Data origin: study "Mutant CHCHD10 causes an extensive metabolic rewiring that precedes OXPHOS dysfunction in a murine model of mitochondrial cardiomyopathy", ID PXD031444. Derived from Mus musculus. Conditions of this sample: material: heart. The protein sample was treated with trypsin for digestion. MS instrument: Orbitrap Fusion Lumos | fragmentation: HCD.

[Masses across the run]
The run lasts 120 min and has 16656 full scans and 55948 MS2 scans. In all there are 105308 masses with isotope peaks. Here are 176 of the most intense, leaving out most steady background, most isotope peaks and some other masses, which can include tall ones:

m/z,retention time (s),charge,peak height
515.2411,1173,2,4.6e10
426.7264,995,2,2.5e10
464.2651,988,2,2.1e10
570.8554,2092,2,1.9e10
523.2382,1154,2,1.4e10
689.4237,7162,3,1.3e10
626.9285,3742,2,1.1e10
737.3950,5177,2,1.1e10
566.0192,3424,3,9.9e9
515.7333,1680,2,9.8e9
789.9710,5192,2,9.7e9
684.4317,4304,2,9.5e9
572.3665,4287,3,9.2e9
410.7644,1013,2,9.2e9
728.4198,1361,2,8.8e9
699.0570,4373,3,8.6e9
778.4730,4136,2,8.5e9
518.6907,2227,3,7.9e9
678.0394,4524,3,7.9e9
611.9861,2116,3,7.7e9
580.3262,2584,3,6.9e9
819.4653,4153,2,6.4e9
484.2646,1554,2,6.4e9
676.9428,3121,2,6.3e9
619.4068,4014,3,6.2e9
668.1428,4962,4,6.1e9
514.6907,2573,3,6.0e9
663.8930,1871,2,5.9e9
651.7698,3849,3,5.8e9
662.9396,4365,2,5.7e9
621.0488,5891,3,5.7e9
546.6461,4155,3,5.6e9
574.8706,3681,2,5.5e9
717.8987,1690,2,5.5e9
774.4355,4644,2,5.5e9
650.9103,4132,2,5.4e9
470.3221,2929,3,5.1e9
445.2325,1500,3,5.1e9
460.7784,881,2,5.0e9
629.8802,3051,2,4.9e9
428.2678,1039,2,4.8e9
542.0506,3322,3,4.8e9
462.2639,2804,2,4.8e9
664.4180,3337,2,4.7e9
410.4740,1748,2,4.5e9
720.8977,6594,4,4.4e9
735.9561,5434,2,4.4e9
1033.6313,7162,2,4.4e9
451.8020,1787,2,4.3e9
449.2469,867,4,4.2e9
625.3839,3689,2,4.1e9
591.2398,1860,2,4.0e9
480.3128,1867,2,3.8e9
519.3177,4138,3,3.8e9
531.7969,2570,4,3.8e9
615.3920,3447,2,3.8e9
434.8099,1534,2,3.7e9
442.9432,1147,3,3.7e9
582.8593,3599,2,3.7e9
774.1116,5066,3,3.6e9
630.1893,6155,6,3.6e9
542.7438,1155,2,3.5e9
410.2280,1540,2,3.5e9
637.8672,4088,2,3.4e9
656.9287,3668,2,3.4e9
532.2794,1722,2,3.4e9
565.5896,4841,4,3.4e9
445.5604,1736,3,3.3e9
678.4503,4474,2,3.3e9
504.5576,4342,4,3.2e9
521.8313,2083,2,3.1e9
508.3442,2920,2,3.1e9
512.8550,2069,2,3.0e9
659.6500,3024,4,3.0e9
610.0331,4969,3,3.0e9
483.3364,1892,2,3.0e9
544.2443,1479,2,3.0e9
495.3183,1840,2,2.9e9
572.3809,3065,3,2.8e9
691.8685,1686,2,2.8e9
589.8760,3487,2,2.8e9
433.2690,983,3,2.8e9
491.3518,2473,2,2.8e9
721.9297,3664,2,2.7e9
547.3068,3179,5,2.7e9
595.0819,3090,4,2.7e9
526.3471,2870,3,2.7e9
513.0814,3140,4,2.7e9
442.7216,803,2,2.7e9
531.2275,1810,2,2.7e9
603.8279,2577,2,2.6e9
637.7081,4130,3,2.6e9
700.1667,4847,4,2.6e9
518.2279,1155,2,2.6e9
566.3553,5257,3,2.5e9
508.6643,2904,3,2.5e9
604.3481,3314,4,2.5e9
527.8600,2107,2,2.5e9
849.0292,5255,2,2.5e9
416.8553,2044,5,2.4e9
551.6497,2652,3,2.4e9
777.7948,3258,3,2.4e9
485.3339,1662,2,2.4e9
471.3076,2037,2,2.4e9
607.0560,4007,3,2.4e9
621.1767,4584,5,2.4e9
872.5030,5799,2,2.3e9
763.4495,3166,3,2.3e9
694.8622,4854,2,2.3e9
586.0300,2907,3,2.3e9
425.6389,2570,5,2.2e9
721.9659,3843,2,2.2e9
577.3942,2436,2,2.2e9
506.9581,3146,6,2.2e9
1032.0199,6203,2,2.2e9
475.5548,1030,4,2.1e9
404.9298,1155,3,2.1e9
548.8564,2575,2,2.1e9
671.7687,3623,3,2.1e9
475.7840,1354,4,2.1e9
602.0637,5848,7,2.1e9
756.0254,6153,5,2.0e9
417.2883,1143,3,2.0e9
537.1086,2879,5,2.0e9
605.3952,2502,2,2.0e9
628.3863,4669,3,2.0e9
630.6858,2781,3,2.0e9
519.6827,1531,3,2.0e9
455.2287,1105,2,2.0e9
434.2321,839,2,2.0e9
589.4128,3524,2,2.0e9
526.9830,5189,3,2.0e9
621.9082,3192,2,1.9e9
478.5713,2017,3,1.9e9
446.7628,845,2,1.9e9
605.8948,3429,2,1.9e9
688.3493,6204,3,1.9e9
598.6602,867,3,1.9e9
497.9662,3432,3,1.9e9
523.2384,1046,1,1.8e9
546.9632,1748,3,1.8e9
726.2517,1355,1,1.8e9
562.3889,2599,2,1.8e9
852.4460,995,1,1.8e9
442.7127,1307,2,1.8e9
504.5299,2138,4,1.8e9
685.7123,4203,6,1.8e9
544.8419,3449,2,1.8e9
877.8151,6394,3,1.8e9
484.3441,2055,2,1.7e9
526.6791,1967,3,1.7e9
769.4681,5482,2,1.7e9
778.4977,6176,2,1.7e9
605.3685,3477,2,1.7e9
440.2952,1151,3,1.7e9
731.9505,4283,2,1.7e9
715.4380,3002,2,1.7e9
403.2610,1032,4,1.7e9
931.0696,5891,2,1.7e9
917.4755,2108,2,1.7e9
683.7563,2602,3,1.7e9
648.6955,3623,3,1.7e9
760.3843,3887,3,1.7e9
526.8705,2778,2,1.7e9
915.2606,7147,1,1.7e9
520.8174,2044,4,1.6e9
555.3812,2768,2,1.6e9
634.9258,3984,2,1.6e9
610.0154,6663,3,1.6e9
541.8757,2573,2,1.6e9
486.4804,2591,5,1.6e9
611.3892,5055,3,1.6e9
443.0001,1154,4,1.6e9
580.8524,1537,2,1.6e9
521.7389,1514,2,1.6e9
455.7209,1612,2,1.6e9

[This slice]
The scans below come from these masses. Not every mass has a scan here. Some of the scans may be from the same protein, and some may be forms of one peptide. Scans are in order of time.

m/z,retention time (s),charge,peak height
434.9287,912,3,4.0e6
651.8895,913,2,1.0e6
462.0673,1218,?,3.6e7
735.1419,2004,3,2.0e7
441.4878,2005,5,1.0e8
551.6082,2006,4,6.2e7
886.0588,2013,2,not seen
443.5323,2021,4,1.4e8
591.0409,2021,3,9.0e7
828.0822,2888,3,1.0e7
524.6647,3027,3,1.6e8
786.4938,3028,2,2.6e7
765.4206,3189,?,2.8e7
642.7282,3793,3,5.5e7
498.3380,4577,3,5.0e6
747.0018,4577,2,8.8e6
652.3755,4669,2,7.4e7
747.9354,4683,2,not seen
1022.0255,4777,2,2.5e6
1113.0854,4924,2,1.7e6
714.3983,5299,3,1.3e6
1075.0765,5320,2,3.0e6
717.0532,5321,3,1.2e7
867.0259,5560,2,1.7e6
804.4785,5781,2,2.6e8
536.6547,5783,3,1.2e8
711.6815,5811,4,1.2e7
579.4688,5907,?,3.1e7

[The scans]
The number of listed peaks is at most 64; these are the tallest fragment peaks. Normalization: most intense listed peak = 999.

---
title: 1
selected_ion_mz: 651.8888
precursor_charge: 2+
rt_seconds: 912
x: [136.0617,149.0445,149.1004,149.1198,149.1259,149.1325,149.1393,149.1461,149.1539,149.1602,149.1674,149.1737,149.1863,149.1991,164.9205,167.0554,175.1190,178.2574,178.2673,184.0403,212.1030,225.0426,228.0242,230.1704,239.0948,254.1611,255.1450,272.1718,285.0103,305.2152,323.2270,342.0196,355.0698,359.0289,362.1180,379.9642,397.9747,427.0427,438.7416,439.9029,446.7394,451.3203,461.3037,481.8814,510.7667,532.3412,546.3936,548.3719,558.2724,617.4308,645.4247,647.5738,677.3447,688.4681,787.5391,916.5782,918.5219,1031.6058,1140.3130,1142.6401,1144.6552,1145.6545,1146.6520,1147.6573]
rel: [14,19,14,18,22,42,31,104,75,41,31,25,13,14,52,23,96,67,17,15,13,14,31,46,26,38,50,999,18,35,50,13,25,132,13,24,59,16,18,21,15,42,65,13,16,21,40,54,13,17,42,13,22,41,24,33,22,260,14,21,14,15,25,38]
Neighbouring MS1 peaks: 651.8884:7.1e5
Peptide candidates: {"IK[TMTpro]AAVEDPR": "99%"}
Protein: Dihydrolipoyllysine-residue succinyltransferase component of 2-oxoglutarate dehydrogenase complex, mitochondrial (Dlst, Q9D2G2)
Marked peaks: 272.1718 -> y(2) | 1031.6058 -> b(7) | 175.1190 -> y(1) | 255.1450 -> y(2)-NH3 | 688.4681 -> b(4) | 546.3936 -> b(2) | 254.1611 -> y(2)-H2O | 305.2152 -> intact tag | 916.5782 -> b(6) | 787.5391 -> b(5) | 617.4308 -> b(3)

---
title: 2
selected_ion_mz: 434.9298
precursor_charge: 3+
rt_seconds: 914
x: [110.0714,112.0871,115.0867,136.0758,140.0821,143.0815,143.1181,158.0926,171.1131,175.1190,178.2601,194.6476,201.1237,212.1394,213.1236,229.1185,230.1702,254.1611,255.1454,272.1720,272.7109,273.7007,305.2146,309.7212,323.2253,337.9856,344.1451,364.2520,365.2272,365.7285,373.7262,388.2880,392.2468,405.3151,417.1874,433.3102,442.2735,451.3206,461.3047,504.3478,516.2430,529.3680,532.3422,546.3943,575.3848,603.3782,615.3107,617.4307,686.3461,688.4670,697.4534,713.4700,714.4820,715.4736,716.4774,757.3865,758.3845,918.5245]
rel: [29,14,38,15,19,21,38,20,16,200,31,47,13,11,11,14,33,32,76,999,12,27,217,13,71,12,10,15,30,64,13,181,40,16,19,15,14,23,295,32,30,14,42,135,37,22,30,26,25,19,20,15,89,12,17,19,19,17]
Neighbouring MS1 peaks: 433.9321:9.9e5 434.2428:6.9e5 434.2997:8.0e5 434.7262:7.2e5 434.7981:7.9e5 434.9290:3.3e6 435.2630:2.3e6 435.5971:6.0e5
Same neutral mass as scan 1, at another charge and at about the same time. Recurring here: scan 1's b(2), b(3), b(4), y(1) and y(2).
Peptide candidates: {"IK[TMTpro]AAVEDPR": "99%"}
Protein: Dihydrolipoyllysine-residue succinyltransferase component of 2-oxoglutarate dehydrogenase complex, mitochondrial (Dlst, Q9D2G2)
Marked peaks: 272.1720 -> y(2) | 305.2146 -> intact tag | 175.1190 -> y(1) | 546.3943 -> b(2) | 255.1454 -> y(2)-NH3 | 143.1181 -> AV-CO internal | 115.0867 -> AA-CO internal | 575.3848 -> K[TMTpro]AA internal | 254.1611 -> y(2)-H2O | 504.3478 -> K[TMTpro]A internal | 516.2430 -> y(4) | 615.3107 -> y(5) | 273.7007 -> b(2)++ | 617.4307 -> b(3) | 686.3461 -> y(6) | 143.0815 -> AA internal | 158.0926 -> y(1)-NH3 | 688.4670 -> b(4) | 757.3865 -> y(7) | 171.1131 -> AV internal | 529.3680 -> b(2)-NH3 | 112.0871 -> R-NH3 immonium | 229.1185 -> VE internal | 201.1237 -> VE-CO internal | 344.1451 -> VED internal

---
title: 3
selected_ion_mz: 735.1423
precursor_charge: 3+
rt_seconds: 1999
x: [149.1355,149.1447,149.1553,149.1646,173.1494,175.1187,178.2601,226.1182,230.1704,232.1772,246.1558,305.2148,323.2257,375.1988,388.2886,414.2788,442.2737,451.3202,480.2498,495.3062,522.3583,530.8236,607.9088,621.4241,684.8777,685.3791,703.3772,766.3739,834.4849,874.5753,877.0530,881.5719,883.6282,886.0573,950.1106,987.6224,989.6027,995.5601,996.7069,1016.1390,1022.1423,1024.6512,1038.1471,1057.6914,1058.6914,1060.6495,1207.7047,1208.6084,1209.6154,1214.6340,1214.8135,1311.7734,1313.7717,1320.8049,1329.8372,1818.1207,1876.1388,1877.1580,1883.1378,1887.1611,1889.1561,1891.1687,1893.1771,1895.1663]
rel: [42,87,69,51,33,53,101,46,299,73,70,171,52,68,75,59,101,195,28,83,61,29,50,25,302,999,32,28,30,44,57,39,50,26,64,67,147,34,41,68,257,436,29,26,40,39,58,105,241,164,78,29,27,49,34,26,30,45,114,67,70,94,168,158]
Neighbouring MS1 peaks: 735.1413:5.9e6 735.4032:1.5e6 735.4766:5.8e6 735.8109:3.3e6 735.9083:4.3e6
Peptide candidates: {"[TMTpro]-HK[TMTpro]DAFLK[TMTpro]K[TMTpro]": "99%"}
Protein: Dihydrolipoyllysine-residue succinyltransferase component of 2-oxoglutarate dehydrogenase complex, mitochondrial (Dlst, Q9D2G2)
Marked peaks: 451.3202 -> y(1) | 305.2148 -> intact tag | 989.6027 -> b(3) | 442.2737 -> b(1) | 495.3062 -> b(3)++ | 1214.8135 -> y(5) | 414.2788 -> a(1) | 1207.7047 -> b(5) | 877.0530 -> b(7)++ | 883.6282 -> y(2) | 607.9088 -> y(5)++ | 1320.8049 -> b(6) | 874.5753 -> b(2) | 996.7069 -> y(3) | 1060.6495 -> b(4) | 881.5719 -> y(7)++ | 1329.8372 -> y(6) | 530.8236 -> b(4)++

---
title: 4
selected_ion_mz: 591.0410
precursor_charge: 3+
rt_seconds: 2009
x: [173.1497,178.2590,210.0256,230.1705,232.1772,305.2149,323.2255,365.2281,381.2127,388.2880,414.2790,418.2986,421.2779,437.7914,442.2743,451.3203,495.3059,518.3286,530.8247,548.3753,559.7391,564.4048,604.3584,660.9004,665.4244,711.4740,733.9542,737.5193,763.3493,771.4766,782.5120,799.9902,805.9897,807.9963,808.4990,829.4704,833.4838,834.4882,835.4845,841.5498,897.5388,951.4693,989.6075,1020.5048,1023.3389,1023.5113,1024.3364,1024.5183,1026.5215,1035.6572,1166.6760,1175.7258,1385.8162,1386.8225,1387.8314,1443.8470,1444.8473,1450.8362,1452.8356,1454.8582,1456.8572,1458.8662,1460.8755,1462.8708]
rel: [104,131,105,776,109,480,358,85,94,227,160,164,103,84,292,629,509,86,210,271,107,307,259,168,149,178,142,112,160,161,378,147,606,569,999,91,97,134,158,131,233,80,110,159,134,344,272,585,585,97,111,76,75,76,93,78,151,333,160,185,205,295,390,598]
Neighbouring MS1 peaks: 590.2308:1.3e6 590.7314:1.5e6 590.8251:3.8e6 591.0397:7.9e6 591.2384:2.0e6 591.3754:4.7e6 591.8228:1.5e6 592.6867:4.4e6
Compared with scan 3, this peptide measures about 432.30 Da lighter. The peaks in common include scan 3's b(1), b(3), b(3)++, b(4)++ and y(1). Moved by the same mass, divided by the ion's charge: scan 3's b(7)++ to 660.9004 (b(6)++ here), y(3) to 564.4048 (y(2) here), y(5) to 782.5120 (y(4) here), y(6) to 897.5388 (y(5) here), y(7)++ to 665.4244 (y(6)++ here).
Peptide candidates: {"[TMTpro]-HK[TMTpro]DAFLK[TMTpro]": "99%"}
Protein: Dihydrolipoyllysine-residue succinyltransferase component of 2-oxoglutarate dehydrogenase complex, mitochondrial (Dlst, Q9D2G2)
Marked peaks: 451.3203 -> y(1) | 495.3059 -> b(3)++ | 305.2149 -> intact tag | 782.5120 -> y(4) | 564.4048 -> y(2) | 442.2743 -> b(1) | 604.3584 -> b(5)++ | 897.5388 -> y(5) | 530.8247 -> b(4)++ | 711.4740 -> y(3) | 660.9004 -> b(6)++ | 414.2790 -> a(1) | 665.4244 -> y(6)++ | 989.6075 -> b(3) | 437.7914 -> b(2)++

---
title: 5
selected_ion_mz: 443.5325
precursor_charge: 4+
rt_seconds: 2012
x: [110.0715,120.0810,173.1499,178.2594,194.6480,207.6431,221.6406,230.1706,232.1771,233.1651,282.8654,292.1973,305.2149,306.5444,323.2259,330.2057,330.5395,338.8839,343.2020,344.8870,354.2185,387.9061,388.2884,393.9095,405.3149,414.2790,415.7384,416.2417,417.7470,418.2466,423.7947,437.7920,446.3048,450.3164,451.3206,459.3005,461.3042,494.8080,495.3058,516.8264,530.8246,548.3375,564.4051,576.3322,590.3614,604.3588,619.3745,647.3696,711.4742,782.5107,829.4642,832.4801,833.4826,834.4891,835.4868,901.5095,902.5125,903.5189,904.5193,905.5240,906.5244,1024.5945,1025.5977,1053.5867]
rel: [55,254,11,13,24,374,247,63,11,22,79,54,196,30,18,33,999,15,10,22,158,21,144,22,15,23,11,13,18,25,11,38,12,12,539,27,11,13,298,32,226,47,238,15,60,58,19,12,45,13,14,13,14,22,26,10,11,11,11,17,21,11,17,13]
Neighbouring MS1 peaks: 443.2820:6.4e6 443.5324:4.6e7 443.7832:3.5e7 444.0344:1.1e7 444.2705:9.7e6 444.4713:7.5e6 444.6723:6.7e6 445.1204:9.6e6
Same neutral mass as scan 4, in a different charge state and at about the same time. Shared peaks include scan 4's b(2)++, b(3)++, b(4)++, b(5)++, y(1), y(2), y(3) and y(4).
Peptide candidates: {"[TMTpro]-HK[TMTpro]DAFLK[TMTpro]": "99%"}
Protein: Dihydrolipoyllysine-residue succinyltransferase component of 2-oxoglutarate dehydrogenase complex, mitochondrial (Dlst, Q9D2G2)
Marked peaks: 330.5395 -> b(3)+++ | 451.3206 -> y(1) | 495.3058 -> b(3)++ | 120.0810 -> F immonium | 221.6406 -> b(1)++ | 564.4051 -> y(2) | 530.8246 -> b(4)++ | 305.2149 -> intact tag | 354.2185 -> b(4)+++ | 604.3588 -> b(5)++ | 110.0715 -> H immonium | 292.1973 -> b(2)+++ | 548.3375 -> K[TMTpro]D internal | 711.4742 -> y(3) | 437.7920 -> b(2)++ | 414.2790 -> a(1) | 619.3745 -> K[TMTpro]DA internal | 782.5107 -> y(4)

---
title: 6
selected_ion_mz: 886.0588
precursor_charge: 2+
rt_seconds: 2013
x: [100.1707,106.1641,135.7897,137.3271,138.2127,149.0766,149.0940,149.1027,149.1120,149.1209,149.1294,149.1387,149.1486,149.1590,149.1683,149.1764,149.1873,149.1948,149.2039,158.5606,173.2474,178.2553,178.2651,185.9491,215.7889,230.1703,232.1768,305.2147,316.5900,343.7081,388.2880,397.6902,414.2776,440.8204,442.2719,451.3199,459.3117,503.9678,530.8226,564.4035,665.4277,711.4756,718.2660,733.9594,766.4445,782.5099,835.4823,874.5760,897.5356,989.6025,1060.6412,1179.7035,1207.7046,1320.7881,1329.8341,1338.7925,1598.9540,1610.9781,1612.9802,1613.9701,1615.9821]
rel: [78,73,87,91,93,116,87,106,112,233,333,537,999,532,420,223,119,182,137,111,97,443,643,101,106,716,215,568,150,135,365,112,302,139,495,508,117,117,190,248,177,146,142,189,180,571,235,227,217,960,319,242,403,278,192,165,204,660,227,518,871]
Same neutral mass as scan 4, at another charge and at about the same time. Shared peaks include scan 4's b(3), b(4)++, y(1), y(2), y(3), y(4), y(5) and y(6)++.
Peptide candidates: {"[TMTpro]-HK[TMTpro]DAFLK[TMTpro]": "99%"}
Protein: Dihydrolipoyllysine-residue succinyltransferase component of 2-oxoglutarate dehydrogenase complex, mitochondrial (Dlst, Q9D2G2)
Marked peaks: 989.6025 -> b(3) | 782.5099 -> y(4) | 305.2147 -> intact tag | 451.3199 -> y(1) | 442.2719 -> b(1) | 1207.7046 -> b(5) | 1060.6412 -> b(4) | 414.2776 -> a(1) | 1320.7881 -> b(6) | 564.4035 -> y(2) | 874.5760 -> b(2) | 897.5356 -> y(5) | 1329.8341 -> y(6) | 530.8226 -> b(4)++ | 766.4445 -> K[TMTpro]DAF internal | 665.4277 -> y(6)++ | 711.4756 -> y(3)

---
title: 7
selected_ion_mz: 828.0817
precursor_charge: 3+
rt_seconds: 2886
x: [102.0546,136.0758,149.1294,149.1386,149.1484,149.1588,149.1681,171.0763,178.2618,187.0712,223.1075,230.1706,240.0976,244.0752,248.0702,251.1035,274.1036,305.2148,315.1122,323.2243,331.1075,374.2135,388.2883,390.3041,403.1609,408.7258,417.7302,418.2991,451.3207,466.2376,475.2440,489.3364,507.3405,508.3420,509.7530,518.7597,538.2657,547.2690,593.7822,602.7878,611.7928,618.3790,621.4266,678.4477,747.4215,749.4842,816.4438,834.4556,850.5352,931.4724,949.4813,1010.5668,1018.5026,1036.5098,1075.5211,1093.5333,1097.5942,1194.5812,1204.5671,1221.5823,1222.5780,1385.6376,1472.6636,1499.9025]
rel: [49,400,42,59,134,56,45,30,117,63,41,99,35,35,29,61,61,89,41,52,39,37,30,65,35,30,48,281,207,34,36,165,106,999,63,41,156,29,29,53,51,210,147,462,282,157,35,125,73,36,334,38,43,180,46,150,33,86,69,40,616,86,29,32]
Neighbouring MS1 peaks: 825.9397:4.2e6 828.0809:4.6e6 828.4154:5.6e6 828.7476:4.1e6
Peptide candidates: {"[TMTpro]-IAEESDSGEYSC[Carbamidomethyl]TAGIGK[TMTpro]": "99%"}
Protein: Platelet endothelial cell adhesion molecule (Pecam1, Q08481)
Marked peaks: 508.3420 -> y(2) | 1222.5780 -> b(9) | 678.4477 -> y(4) | 136.0758 -> Y immonium | 949.4813 -> b(6) | 747.4215 -> b(4) | 418.2991 -> b(1) | 618.3790 -> b(3) | 451.3207 -> y(1) | 1036.5098 -> b(7) | 489.3364 -> b(2) | 749.4842 -> y(5) | 1093.5333 -> b(8) | 621.4266 -> y(3) | 834.4556 -> b(5) | 305.2148 -> intact tag | 1194.5812 -> a(9) | 1385.6376 -> b(10) | 850.5352 -> y(6) | 1204.5671 -> b(9)-H2O | 390.3041 -> a(1) | 187.0712 -> GE internal | 251.1035 -> YS internal | 274.1036 -> SGE internal | 102.0546 -> E immonium | 1075.5211 -> b(8)-H2O | 1018.5026 -> b(7)-H2O | 223.1075 -> YS-CO internal | 1010.5668 -> y(7) | 931.4724 -> b(6)-H2O | 816.4438 -> b(5)-H2O | 1097.5942 -> y(8) | 248.0702 -> SC[Carbamidomethyl] internal | 1472.6636 -> b(11)

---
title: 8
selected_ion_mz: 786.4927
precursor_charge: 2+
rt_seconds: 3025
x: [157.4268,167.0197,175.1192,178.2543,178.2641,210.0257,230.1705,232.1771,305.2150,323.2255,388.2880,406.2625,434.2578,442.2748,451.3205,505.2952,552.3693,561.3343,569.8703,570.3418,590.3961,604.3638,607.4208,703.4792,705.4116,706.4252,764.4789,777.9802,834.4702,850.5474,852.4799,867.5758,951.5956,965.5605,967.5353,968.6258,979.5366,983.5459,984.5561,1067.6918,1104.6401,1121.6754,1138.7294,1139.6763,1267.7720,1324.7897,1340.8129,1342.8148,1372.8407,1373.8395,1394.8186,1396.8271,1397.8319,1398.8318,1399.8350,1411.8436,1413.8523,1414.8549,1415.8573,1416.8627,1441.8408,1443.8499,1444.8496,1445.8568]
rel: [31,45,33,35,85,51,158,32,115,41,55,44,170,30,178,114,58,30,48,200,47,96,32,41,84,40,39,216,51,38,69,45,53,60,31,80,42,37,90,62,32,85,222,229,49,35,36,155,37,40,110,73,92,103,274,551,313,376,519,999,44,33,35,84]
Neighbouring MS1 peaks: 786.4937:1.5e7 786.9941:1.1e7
Peptide candidates: {"[TMTpro]-EAVTFLRK[TMTpro]": "99%"}
Protein: Dihydrolipoyllysine-residue succinyltransferase component of 2-oxoglutarate dehydrogenase complex, mitochondrial (Dlst, Q9D2G2)
Marked peaks: 1138.7294 -> y(7) | 777.9802 -> prec-NH3++ | 451.3205 -> y(1) | 434.2578 -> b(1) | 305.2150 -> intact tag | 505.2952 -> b(2) | 604.3638 -> b(3) | 1121.6754 -> b(7) | 705.4116 -> b(4) | 968.6258 -> y(5) | 852.4799 -> b(5) | 1067.6918 -> y(6) | 965.5605 -> b(6) | 951.5956 -> y(5)-NH3 | 834.4702 -> b(5)-H2O | 569.8703 -> y(7)++ | 590.3961 -> y(2)-NH3 | 867.5758 -> y(4) | 406.2625 -> a(1) | 703.4792 -> y(3)-NH3 | 850.5474 -> y(4)-NH3 | 607.4208 -> y(2) | 1104.6401 -> b(7)-NH3 | 561.3343 -> b(7)++

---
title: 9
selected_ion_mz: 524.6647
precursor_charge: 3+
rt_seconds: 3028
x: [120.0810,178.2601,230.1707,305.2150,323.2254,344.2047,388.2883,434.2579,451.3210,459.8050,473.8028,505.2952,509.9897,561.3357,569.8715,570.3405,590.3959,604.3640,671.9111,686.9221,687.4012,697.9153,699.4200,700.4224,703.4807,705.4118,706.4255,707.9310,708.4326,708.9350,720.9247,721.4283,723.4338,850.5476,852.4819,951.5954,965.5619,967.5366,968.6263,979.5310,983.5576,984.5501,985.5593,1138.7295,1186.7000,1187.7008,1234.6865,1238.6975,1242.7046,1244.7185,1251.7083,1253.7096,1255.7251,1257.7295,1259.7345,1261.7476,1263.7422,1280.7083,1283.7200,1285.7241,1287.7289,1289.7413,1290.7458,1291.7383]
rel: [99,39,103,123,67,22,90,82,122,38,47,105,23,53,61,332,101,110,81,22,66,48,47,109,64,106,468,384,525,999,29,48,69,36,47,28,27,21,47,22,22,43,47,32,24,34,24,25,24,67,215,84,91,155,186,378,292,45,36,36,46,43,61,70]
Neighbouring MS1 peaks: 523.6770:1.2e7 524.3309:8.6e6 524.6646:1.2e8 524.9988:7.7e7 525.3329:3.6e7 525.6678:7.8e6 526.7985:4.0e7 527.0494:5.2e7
Same neutral mass as scan 8, in a different charge state and at about the same time. Shared peaks include scan 8's b(4), b(5), b(6), b(7)++, y(1), y(5), y(7) and y(7)++.
Peptide candidates: {"[TMTpro]-EAVTFLRK[TMTpro]": "99%"}
Protein: Dihydrolipoyllysine-residue succinyltransferase component of 2-oxoglutarate dehydrogenase complex, mitochondrial (Dlst, Q9D2G2)
Marked peaks: 305.2150 -> intact tag | 451.3210 -> y(1) | 604.3640 -> b(3) | 705.4118 -> b(4) | 505.2952 -> b(2) | 590.3959 -> y(2)-NH3 | 120.0810 -> F immonium | 434.2579 -> b(1) | 687.4012 -> b(4)-H2O | 703.4807 -> y(3)-NH3 | 569.8715 -> y(7)++ | 561.3357 -> b(7)++ | 968.6263 -> y(5) | 852.4819 -> b(5) | 850.5476 -> y(4)-NH3 | 1138.7295 -> y(7) | 951.5954 -> y(5)-NH3 | 965.5619 -> b(6)

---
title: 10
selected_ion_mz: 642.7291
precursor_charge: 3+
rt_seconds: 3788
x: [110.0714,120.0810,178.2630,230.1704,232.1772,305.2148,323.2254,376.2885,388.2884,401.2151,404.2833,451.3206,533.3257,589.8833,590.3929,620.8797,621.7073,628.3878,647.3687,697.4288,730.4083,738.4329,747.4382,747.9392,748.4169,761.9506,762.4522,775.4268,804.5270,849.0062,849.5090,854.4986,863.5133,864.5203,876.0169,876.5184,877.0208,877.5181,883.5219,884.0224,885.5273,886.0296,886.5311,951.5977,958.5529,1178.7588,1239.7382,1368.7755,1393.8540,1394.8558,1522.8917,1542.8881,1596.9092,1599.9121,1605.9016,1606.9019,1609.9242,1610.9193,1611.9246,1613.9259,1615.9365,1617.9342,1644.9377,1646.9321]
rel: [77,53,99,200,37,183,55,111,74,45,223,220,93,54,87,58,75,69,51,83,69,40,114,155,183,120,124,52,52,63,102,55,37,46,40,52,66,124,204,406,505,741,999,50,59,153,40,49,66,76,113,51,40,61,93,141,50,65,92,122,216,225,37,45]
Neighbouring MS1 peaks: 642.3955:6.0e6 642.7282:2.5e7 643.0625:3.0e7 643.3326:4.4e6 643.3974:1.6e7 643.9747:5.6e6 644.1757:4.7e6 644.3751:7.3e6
Peptide candidates: {"[TMTpro]-VEGGTPLFTLRK[TMTpro]": "99%"}
Protein: Dihydrolipoyllysine-residue succinyltransferase component of 2-oxoglutarate dehydrogenase complex, mitochondrial (Dlst, Q9D2G2)
Marked peaks: 404.2833 -> b(1) | 451.3206 -> y(1) | 748.4169 -> b(5) | 305.2148 -> intact tag | 1178.7588 -> y(7) | 762.4522 -> y(11)++ M+1 | 761.9506 -> y(11)++ | 1522.8917 -> y(11) | 376.2885 -> a(1) | 533.3257 -> b(2) | 590.3929 -> y(2)-NH3 | 697.4288 -> y(10)++ | 1394.8558 -> y(10) M+1 | 730.4083 -> b(5)-H2O | 1393.8540 -> y(10) | 958.5529 -> b(7) | 589.8833 -> y(7)++ | 120.0810 -> F immonium | 804.5270 -> y(4)-NH3 | 647.3687 -> b(4) | 951.5977 -> y(5)-NH3 | 738.4329 -> b(11)++

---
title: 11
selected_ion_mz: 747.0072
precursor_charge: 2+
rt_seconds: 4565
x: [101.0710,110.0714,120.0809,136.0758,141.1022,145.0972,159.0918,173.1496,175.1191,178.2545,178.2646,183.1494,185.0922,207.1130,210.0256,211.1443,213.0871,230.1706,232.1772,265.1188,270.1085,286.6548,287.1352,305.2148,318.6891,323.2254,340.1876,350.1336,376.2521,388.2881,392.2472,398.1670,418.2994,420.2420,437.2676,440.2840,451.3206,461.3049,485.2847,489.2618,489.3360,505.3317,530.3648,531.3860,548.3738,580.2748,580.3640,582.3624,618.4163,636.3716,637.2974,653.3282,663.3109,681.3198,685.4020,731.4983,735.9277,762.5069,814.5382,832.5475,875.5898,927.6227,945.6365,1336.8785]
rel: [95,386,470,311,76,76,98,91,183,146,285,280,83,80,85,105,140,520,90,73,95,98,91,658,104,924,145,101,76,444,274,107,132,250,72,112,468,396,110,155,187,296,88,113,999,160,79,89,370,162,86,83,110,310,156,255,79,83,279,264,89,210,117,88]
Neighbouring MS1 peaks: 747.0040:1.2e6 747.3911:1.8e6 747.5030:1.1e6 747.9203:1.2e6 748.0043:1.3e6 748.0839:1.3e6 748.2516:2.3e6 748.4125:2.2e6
Peptide candidates: {"[TMTpro]-SIILTIPK[TMTpro]": "90%"}
Protein: Coagulation factor XIII A chain (F13a1, Q8BH61)
Marked peaks: 548.3738 -> y(2) | 305.2148 -> intact tag | 451.3206 -> y(1) | 618.4163 -> b(3) | 505.3317 -> b(2) | 814.5382 -> b(5)-H2O | 392.2472 -> b(1) | 832.5475 -> b(5) | 731.4983 -> b(4) | 927.6227 -> b(6)-H2O | 945.6365 -> b(6) | 875.5898 -> y(5) | 530.3648 -> y(2)-H2O | 762.5069 -> y(4)

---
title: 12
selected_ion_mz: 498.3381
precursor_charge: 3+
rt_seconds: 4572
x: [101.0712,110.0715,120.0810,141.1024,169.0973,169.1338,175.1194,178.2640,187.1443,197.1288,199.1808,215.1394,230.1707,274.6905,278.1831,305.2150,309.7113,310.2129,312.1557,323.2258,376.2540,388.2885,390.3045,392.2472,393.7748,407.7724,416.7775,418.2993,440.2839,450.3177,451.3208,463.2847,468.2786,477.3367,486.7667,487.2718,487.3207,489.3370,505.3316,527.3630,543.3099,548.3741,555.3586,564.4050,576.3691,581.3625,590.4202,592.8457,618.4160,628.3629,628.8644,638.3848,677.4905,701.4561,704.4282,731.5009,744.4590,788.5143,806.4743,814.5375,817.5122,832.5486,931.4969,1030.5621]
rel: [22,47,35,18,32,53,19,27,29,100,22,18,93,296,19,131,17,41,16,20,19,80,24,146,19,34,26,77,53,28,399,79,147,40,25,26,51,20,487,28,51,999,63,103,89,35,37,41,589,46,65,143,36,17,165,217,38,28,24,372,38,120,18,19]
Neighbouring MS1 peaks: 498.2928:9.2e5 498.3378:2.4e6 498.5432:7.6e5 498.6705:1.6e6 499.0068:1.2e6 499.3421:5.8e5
Same neutral mass as scan 11, in a different charge state and at about the same time. The peaks in common include scan 11's b(1), b(2), b(3), b(4), b(5), y(1) and y(2).
Peptide candidates: {"[TMTpro]-SIILTIPK[TMTpro]": "99%"}
Protein: Coagulation factor XIII A chain (F13a1, Q8BH61)
Marked peaks: 548.3741 -> y(2) | 618.4160 -> b(3) | 505.3316 -> b(2) | 451.3208 -> y(1) | 814.5375 -> b(5)-H2O | 274.6905 -> y(2)++ | 731.5009 -> b(4) | 392.2472 -> b(1) | 305.2150 -> intact tag | 832.5486 -> b(5) | 197.1288 -> LT-H2O internal | 487.3207 -> b(2)-H2O | 477.3367 -> a(2) | 590.4202 -> a(3) | 187.1443 -> LT-CO internal | 215.1394 -> LT internal

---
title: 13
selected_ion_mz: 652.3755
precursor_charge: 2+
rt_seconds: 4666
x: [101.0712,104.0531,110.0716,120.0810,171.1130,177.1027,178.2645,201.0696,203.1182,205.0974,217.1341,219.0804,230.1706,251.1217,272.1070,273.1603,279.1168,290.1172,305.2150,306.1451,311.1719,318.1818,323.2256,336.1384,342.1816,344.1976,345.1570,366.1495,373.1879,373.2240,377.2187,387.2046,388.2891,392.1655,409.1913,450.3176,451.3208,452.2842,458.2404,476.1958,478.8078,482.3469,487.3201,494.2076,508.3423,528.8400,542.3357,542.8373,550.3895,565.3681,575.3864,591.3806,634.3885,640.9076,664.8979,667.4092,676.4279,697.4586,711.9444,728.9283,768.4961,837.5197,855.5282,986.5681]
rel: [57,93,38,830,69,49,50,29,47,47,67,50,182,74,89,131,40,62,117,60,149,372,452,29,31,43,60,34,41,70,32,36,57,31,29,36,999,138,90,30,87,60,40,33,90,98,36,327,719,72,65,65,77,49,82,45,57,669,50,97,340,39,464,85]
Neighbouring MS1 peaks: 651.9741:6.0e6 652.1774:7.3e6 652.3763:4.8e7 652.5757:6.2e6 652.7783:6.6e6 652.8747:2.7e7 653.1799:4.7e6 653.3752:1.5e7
Peptide candidates: {"LGFMSAFVK[TMTpro]": "99%"}
Protein: Dihydrolipoyllysine-residue succinyltransferase component of 2-oxoglutarate dehydrogenase complex, mitochondrial (Dlst, Q9D2G2)
Marked peaks: 451.3208 -> y(1) | 120.0810 -> F immonium | 550.3895 -> y(2) | 697.4586 -> y(3) | 855.5282 -> y(5) | 318.1818 -> b(3) | 768.4961 -> y(4) | 305.2150 -> intact tag | 104.0531 -> M immonium | 272.1070 -> MSA-H2O internal | 986.5681 -> y(6) | 251.1217 -> FM-CO internal | 171.1130 -> b(2) | 290.1172 -> MSA internal | 306.1451 -> SAF internal | 219.0804 -> MS internal | 177.1027 -> GF-CO internal | 205.0974 -> GF internal | 279.1168 -> FM internal | 837.5197 -> y(5)-H2O | 366.1495 -> FMS internal | 336.1384 -> GFM internal | 201.0696 -> MS-H2O internal

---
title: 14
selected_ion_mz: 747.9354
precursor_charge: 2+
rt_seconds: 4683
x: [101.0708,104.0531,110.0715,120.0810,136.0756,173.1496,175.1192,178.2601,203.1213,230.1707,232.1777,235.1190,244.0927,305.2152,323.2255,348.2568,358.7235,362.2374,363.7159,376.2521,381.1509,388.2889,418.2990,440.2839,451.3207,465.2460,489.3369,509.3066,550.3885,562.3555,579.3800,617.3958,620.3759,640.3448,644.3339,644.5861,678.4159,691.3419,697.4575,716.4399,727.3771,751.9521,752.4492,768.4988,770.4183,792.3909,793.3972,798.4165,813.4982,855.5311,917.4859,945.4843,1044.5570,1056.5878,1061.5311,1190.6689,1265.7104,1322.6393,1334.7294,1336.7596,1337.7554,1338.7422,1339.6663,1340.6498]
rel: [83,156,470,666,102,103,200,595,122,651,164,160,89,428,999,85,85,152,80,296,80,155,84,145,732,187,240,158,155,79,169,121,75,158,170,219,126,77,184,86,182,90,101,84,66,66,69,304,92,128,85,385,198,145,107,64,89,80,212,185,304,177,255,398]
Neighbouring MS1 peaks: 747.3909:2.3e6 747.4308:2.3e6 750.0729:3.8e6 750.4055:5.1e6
Against scan 13, this peptide measures about 191.12 Da heavier. Recurring here: scan 13's y(1), y(2), y(3), y(4) and y(5). Shifted by that mass: scan 13's b(2) to 362.2374 (b(1) here), b(3) to 509.3066 (b(2) here).
Peptide candidates: {"[TMTpro]-GFMSAFVK[TMTpro]": "99%"}
Protein: Dihydrolipoyllysine-residue succinyltransferase component of 2-oxoglutarate dehydrogenase complex, mitochondrial (Dlst, Q9D2G2)
Marked peaks: 451.3207 -> y(1) | 120.0810 -> F immonium | 305.2152 -> intact tag | 945.4843 -> b(6) | 798.4165 -> b(5) | 1044.5570 -> b(7) | 697.4575 -> y(3) | 727.3771 -> b(4) | 509.3066 -> b(2) | 640.3448 -> b(3) | 104.0531 -> M immonium | 550.3885 -> y(2) | 362.2374 -> b(1) | 855.5311 -> y(5) | 917.4859 -> a(6) | 768.4988 -> y(4) | 770.4183 -> a(5)

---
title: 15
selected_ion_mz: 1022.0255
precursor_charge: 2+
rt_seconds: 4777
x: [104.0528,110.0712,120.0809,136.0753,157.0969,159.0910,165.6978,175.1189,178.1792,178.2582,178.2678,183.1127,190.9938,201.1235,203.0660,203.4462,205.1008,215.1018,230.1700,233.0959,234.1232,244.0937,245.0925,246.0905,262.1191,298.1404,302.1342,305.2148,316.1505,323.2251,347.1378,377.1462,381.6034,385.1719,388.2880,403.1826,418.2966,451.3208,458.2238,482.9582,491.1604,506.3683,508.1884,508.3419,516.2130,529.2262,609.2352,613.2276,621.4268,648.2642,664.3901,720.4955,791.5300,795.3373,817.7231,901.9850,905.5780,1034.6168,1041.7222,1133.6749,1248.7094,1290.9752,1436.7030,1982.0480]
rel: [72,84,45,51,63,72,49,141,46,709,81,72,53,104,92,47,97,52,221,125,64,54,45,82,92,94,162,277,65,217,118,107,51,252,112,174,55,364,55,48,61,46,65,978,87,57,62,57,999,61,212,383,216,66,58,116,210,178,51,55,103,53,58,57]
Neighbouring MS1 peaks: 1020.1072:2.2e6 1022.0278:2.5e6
Peptide candidates: {"SDVTMNFDVENAVLGK[TMTpro]": "99%"}
Protein: Coagulation factor XIII A chain (F13a1, Q8BH61)
Marked peaks: 621.4268 -> y(3) | 508.3419 -> y(2) | 720.4955 -> y(4) | 451.3208 -> y(1) | 305.2148 -> intact tag | 385.1719 -> b(4)-H2O | 791.5300 -> y(5) | 905.5780 -> y(6) | 1034.6168 -> y(7) | 403.1826 -> b(4) | 302.1342 -> b(3) | 233.0959 -> TM internal | 347.1378 -> TMN internal | 377.1462 -> NFD internal | 201.1235 -> VT internal | 1248.7094 -> y(9) | 205.1008 -> TM-CO internal | 298.1404 -> DVT-H2O internal | 203.0660 -> b(2) | 262.1191 -> NF internal | 516.2130 -> b(5)-H2O | 246.0905 -> MN internal | 183.1127 -> VT-H2O internal | 104.0528 -> M immonium | 795.3373 -> b(7) | 508.1884 -> MNFD internal | 316.1505 -> DVT internal | 234.1232 -> NF-CO internal | 648.2642 -> b(6) | 1133.6749 -> y(8) | 244.0937 -> EN internal | 215.1018 -> DV internal | 120.0809 -> F immonium

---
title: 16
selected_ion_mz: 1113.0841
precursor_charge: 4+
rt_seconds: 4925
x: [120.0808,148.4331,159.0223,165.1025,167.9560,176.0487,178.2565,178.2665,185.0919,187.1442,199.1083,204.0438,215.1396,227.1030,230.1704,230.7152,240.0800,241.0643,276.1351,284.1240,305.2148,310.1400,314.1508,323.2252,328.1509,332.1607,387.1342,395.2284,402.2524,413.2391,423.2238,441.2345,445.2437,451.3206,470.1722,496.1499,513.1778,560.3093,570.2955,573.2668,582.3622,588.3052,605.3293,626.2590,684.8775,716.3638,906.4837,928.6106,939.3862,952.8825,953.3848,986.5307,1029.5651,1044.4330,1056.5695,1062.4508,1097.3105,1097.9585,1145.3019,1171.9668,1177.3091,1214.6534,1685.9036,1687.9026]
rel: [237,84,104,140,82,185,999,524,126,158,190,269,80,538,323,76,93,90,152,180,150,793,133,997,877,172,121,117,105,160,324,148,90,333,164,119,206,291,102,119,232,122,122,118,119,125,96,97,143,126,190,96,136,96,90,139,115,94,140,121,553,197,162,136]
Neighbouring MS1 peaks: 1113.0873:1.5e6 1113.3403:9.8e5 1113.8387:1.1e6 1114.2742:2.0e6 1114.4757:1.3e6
Peptide candidates: unknown

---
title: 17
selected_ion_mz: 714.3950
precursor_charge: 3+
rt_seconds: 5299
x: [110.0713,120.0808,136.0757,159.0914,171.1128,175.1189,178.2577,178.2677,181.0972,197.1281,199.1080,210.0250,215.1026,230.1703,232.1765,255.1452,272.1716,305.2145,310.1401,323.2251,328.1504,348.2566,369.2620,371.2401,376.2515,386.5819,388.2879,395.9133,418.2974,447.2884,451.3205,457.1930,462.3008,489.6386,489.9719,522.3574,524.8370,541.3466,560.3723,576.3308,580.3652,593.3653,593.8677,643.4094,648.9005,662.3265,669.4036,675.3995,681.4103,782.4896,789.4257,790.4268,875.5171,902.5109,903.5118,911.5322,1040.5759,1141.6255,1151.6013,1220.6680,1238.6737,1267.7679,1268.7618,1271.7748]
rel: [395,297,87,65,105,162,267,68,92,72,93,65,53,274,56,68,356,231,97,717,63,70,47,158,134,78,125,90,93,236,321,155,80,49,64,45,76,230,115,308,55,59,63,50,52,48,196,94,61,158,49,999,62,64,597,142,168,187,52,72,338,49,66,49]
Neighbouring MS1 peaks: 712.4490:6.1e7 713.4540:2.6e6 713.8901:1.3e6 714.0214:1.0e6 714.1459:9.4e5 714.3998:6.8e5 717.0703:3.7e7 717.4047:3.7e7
Peptide candidates: {"[TMTpro]-AAEVDLPTEELQGLVPR": "99%"}
Protein: Coagulation factor XIII A chain (F13a1, Q8BH61)
Marked peaks: 790.4268 -> b(5) | 903.5118 -> b(6) | 272.1716 -> y(2) | 1238.6737 -> y(11) | 576.3308 -> b(3) | 447.2884 -> b(2) | 305.2145 -> intact tag | 541.3466 -> y(5) | 669.4036 -> y(6) | 1141.6255 -> y(10) | 1040.5759 -> y(9) | 175.1189 -> y(1) | 782.4896 -> y(7) | 371.2401 -> y(3) | 457.1930 -> PTEE internal | 911.5322 -> y(8) | 376.2515 -> b(1) | 171.1128 -> GL internal | 310.1401 -> PTE-H2O internal | 675.3995 -> b(4) | 199.1080 -> PT internal | 181.0972 -> PT-H2O internal | 1220.6680 -> y(11)-H2O | 197.1281 -> VP internal | 348.2566 -> a(1) | 255.1452 -> y(2)-NH3 | 328.1504 -> PTE internal | 875.5171 -> a(6) | 215.1026 -> VD internal

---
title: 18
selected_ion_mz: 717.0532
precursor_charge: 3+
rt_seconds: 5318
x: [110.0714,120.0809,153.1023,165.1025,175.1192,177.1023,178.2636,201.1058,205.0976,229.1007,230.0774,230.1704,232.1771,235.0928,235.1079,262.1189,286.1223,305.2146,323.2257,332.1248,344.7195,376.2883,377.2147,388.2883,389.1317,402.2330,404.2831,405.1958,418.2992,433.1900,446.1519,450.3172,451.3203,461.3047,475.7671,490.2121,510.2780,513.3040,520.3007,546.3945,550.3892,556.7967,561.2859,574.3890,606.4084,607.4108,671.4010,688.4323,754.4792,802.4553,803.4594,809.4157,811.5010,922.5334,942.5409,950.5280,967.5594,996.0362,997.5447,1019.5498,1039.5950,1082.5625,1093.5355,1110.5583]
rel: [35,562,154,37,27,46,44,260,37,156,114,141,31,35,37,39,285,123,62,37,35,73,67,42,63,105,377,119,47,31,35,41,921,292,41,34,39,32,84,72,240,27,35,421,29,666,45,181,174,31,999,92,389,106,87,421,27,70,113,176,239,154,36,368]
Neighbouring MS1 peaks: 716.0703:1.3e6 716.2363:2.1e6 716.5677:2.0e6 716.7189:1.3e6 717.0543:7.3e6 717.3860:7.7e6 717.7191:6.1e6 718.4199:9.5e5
Peptide candidates: {"[TMTpro]-VGINDFC[Carbamidomethyl]PMGFGVK[TMTpro]": "99%"}
Protein: Biglycan (Bgn, P28653)
Marked peaks: 803.4594 -> b(5) | 451.3203 -> y(1) | 607.4108 -> y(3) | 120.0809 -> F immonium | 950.5280 -> b(6) | 574.3890 -> b(3) | 811.5010 -> y(5) | 404.2831 -> b(1) | 1110.5583 -> b(7) | 461.3047 -> b(2) | 286.1223 -> PMG internal | 201.1058 -> PM-CO internal | 550.3892 -> y(2) | 1039.5950 -> y(7) | 688.4323 -> b(4) | 754.4792 -> y(4) | 229.1007 -> PM internal | 1082.5625 -> a(7) | 305.2146 -> intact tag | 230.0774 -> ND internal | 922.5334 -> a(6) | 942.5409 -> y(6) | 520.3007 -> y(7)++ | 376.2883 -> a(1) | 546.3945 -> a(3) | 389.1317 -> C[Carbamidomethyl]PM internal | 177.1023 -> GF-CO internal | 671.4010 -> b(4)-NH3 | 262.1189 -> GFG internal | 205.0976 -> GF internal | 1093.5355 -> b(7)-NH3 | 446.1519 -> C[Carbamidomethyl]PMG internal | 490.2121 -> PMGFG internal | 433.1900 -> PMGF internal

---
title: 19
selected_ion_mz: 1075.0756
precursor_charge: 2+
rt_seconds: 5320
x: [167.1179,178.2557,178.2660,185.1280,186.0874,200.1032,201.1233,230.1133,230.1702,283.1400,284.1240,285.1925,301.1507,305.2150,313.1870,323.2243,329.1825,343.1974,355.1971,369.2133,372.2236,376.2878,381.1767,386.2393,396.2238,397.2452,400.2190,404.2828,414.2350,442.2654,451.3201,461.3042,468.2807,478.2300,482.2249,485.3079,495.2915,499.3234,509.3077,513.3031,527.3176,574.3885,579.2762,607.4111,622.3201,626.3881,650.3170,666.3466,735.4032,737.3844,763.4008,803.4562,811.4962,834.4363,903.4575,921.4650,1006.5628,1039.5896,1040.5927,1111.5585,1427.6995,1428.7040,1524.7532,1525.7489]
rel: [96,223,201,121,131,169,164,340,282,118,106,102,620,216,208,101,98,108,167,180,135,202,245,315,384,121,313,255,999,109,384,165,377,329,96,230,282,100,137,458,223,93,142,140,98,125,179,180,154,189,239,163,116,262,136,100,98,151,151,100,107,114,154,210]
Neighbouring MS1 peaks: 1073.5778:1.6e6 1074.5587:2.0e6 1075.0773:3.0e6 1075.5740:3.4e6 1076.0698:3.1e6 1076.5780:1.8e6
The same neutral mass as scan 18, at another charge and at about the same time. Recurring here: scan 18's b(1), b(2), b(3), b(5), y(1), y(3), y(5) and y(7).
Peptide candidates: {"[TMTpro]-VGINDFC[Carbamidomethyl]PMGFGVK[TMTpro]": "90%"}
Protein: Biglycan (Bgn, P28653)
Marked peaks: 451.3201 -> y(1) | 404.2828 -> b(1) | 305.2150 -> intact tag | 376.2878 -> a(1) | 461.3042 -> b(2) | 803.4562 -> b(5) | 1040.5927 -> y(7) M+1 | 1039.5896 -> y(7) | 607.4111 -> y(3) | 811.4962 -> y(5) | 574.3885 -> b(3)

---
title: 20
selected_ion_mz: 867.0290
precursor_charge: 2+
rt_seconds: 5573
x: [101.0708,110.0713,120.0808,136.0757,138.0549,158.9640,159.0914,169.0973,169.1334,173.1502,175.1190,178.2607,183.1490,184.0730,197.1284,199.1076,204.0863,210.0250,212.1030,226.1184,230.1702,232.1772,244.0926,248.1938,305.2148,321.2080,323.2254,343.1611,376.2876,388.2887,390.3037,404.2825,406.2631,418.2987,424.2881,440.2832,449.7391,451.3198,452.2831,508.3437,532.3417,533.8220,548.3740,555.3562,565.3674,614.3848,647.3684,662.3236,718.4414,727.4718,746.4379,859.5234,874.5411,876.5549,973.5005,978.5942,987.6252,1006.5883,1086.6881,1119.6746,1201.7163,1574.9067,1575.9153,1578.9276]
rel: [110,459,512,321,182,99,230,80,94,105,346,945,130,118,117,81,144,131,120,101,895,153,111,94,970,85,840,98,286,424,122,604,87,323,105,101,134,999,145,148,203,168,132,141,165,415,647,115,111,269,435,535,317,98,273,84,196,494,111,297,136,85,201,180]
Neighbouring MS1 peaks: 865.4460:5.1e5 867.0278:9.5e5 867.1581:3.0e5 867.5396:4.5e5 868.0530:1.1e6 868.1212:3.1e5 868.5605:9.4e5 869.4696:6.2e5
Peptide candidates: {"[TMTpro]-VQDVLFLYK[TMTpro]": "99%"}
Protein: Protein FAM234A (Fam234a, Q8C0Z1)
Marked peaks: 451.3198 -> y(1) | 305.2148 -> intact tag | 647.3684 -> b(3) | 404.2825 -> b(1) | 859.5234 -> b(5) | 120.0808 -> F immonium | 1006.5883 -> b(6) | 746.4379 -> b(4) | 614.3848 -> y(2) | 136.0757 -> Y immonium | 874.5411 -> y(4) | 1119.6746 -> b(7) | 376.2876 -> a(1) | 727.4718 -> y(3) | 532.3417 -> b(2) | 987.6252 -> y(5) | 1201.7163 -> y(7) | 718.4414 -> a(4) | 1086.6881 -> y(6) | 101.0708 -> Q immonium | 343.1611 -> QDV internal | 978.5942 -> a(6)

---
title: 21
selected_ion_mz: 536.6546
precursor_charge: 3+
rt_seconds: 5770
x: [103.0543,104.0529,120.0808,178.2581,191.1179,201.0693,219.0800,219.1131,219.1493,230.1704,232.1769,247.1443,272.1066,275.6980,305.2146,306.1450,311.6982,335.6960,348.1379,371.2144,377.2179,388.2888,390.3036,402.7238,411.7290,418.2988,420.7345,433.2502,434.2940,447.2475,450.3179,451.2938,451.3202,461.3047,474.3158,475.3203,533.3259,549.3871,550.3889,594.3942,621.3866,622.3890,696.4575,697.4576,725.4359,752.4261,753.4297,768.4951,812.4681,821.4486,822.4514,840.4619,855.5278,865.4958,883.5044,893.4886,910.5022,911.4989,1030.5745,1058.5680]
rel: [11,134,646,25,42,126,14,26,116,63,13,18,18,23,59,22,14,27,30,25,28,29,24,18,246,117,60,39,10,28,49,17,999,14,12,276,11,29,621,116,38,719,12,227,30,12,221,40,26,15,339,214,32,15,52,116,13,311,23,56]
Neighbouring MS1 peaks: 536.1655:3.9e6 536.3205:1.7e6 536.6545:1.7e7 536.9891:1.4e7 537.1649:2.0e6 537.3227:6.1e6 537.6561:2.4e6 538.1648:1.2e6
Compared with scan 13, this peptide measures about 304.21 Da heavier. Shared peaks include that scan's y(1), y(2), y(3), y(4) and y(5). Moved by the same mass: scan 13's b(2) to 475.3203, b(3) to 622.3890.
Peptide candidates: {"[TMTpro]-LGFMSAFVK[TMTpro]": "99%"}
Protein: Dihydrolipoyllysine-residue succinyltransferase component of 2-oxoglutarate dehydrogenase complex, mitochondrial (Dlst, Q9D2G2)
Marked peaks: 451.3202 -> y(1) | 622.3890 -> b(3) | 120.0808 -> F immonium | 550.3889 -> y(2) | 822.4514 -> b(5)-H2O | 911.4989 -> b(6) | 475.3203 -> b(2) | 697.4576 -> y(3) | 753.4297 -> b(4) | 840.4619 -> b(5) | 104.0529 -> M immonium | 201.0693 -> MS-H2O internal | 418.2988 -> b(1) | 893.4886 -> b(6)-H2O | 219.1493 -> FV-CO internal | 594.3942 -> a(3) | 305.2146 -> intact tag | 1058.5680 -> b(7) | 883.5044 -> a(6) | 191.1179 -> AF-CO internal | 768.4951 -> y(4) | 855.5278 -> y(5) | 725.4359 -> a(4) | 219.1131 -> AF internal | 812.4681 -> a(5) | 390.3036 -> a(1) | 1030.5745 -> a(7) | 275.6980 -> y(2)++ | 306.1450 -> SAF internal | 247.1443 -> FV internal | 219.0800 -> MS internal | 434.2940 -> y(1)-NH3

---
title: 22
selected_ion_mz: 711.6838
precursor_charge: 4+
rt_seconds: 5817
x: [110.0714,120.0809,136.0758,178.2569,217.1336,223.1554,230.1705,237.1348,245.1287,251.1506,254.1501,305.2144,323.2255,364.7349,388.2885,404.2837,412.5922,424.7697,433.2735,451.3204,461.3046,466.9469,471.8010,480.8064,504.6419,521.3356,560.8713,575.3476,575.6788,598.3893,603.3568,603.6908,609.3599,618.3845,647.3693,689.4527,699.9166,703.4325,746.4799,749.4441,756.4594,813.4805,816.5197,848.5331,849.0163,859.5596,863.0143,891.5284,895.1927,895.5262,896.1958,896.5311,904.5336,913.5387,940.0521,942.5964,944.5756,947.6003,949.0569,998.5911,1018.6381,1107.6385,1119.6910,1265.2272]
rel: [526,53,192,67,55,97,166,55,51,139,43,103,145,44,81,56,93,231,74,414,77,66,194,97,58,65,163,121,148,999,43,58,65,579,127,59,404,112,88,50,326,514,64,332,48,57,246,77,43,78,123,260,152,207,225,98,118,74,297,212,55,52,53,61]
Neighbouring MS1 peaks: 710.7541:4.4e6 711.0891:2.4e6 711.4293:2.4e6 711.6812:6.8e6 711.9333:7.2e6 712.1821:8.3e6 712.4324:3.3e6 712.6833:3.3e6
Peptide candidates: {"[TMTpro]-GVNLK[TMTpro]DYLNVTAVHLFK[TMTpro]": "99%"}
Protein: Coagulation factor XIII A chain (F13a1, Q8BH61)
Marked peaks: 598.3893 -> y(2) | 618.3845 -> b(6)++ | 110.0714 -> H immonium | 813.4805 -> b(9)++ | 451.3204 -> y(1) | 699.9166 -> b(7)++ | 848.5331 -> y(4) | 756.4594 -> b(8)++ | 949.0569 -> b(12)++ | 863.0143 -> b(10)++ | 424.7697 -> y(4)++ | 940.0521 -> b(12)-H2O++ | 998.5911 -> b(13)++ | 913.5387 -> b(11)++ | 136.0758 -> Y immonium | 560.8713 -> b(5)++ | 904.5336 -> b(11)-H2O++ | 251.1506 -> HL internal | 575.3476 -> b(3) | 305.2144 -> intact tag | 223.1554 -> HL-CO internal | 461.3046 -> b(2) | 947.6003 -> y(5) | 237.1348 -> VH internal | 1018.6381 -> y(6) | 120.0809 -> F immonium | 1119.6910 -> y(7) | 749.4441 -> b(15)+++

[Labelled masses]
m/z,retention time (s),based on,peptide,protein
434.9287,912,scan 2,IK[TMTpro]AAVEDPR,Dlst
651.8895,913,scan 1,IK[TMTpro]AAVEDPR,Dlst
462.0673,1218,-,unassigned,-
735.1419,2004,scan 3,[TMTpro]-HK[TMTpro]DAFLK[TMTpro]K[TMTpro],Dlst
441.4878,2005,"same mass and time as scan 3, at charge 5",[TMTpro]-HK[TMTpro]DAFLK[TMTpro]K[TMTpro],Dlst
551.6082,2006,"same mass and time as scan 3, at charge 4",[TMTpro]-HK[TMTpro]DAFLK[TMTpro]K[TMTpro],Dlst
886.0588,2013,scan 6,[TMTpro]-HK[TMTpro]DAFLK[TMTpro],Dlst
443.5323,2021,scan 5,[TMTpro]-HK[TMTpro]DAFLK[TMTpro],Dlst
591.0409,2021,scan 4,[TMTpro]-HK[TMTpro]DAFLK[TMTpro],Dlst
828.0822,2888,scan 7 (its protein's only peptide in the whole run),[TMTpro]-IAEESDSGEYSC[Carbamidomethyl]TAGIGK[TMTpro],Pecam1 (rests on one peptide)
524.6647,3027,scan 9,[TMTpro]-EAVTFLRK[TMTpro],Dlst
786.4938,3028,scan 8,[TMTpro]-EAVTFLRK[TMTpro],Dlst
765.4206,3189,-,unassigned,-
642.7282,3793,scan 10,[TMTpro]-VEGGTPLFTLRK[TMTpro],Dlst
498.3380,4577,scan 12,[TMTpro]-SIILTIPK[TMTpro],F13a1
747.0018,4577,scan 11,[TMTpro]-SIILTIPK[TMTpro],F13a1
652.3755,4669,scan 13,LGFMSAFVK[TMTpro],Dlst
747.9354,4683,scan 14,[TMTpro]-GFMSAFVK[TMTpro],Dlst
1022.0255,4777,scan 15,SDVTMNFDVENAVLGK[TMTpro],F13a1
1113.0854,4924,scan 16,unassigned,-
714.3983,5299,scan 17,[TMTpro]-AAEVDLPTEELQGLVPR,F13a1
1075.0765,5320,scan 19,[TMTpro]-VGINDFC[Carbamidomethyl]PMGFGVK[TMTpro],Bgn
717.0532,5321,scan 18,[TMTpro]-VGINDFC[Carbamidomethyl]PMGFGVK[TMTpro],Bgn
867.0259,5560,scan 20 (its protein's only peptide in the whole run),[TMTpro]-VQDVLFLYK[TMTpro],Fam234a (rests on one peptide)
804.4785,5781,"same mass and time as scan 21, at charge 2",[TMTpro]-LGFMSAFVK[TMTpro],Dlst
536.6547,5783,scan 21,[TMTpro]-LGFMSAFVK[TMTpro],Dlst
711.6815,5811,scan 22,[TMTpro]-GVNLK[TMTpro]DYLNVTAVHLFK[TMTpro],F13a1
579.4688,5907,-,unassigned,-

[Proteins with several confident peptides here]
- Scans 1, 2, 3, 4, 5, 6, 8, 9, 10, 13, 14 and 21: 7 peptides of Dihydrolipoyllysine-residue succinyltransferase component of 2-oxoglutarate dehydrogenase complex, mitochondrial (Dlst, Q9D2G2). These scans cover residues 135-146, 267-274, 279-287 and 432-448 of its 454 residues.
- Scans 11, 12, 15, 17 and 22: 4 peptides of Coagulation factor XIII A chain (F13a1, Q8BH61). These scans cover residues 22-55, 517-532 and 625-632 of its 732 residues.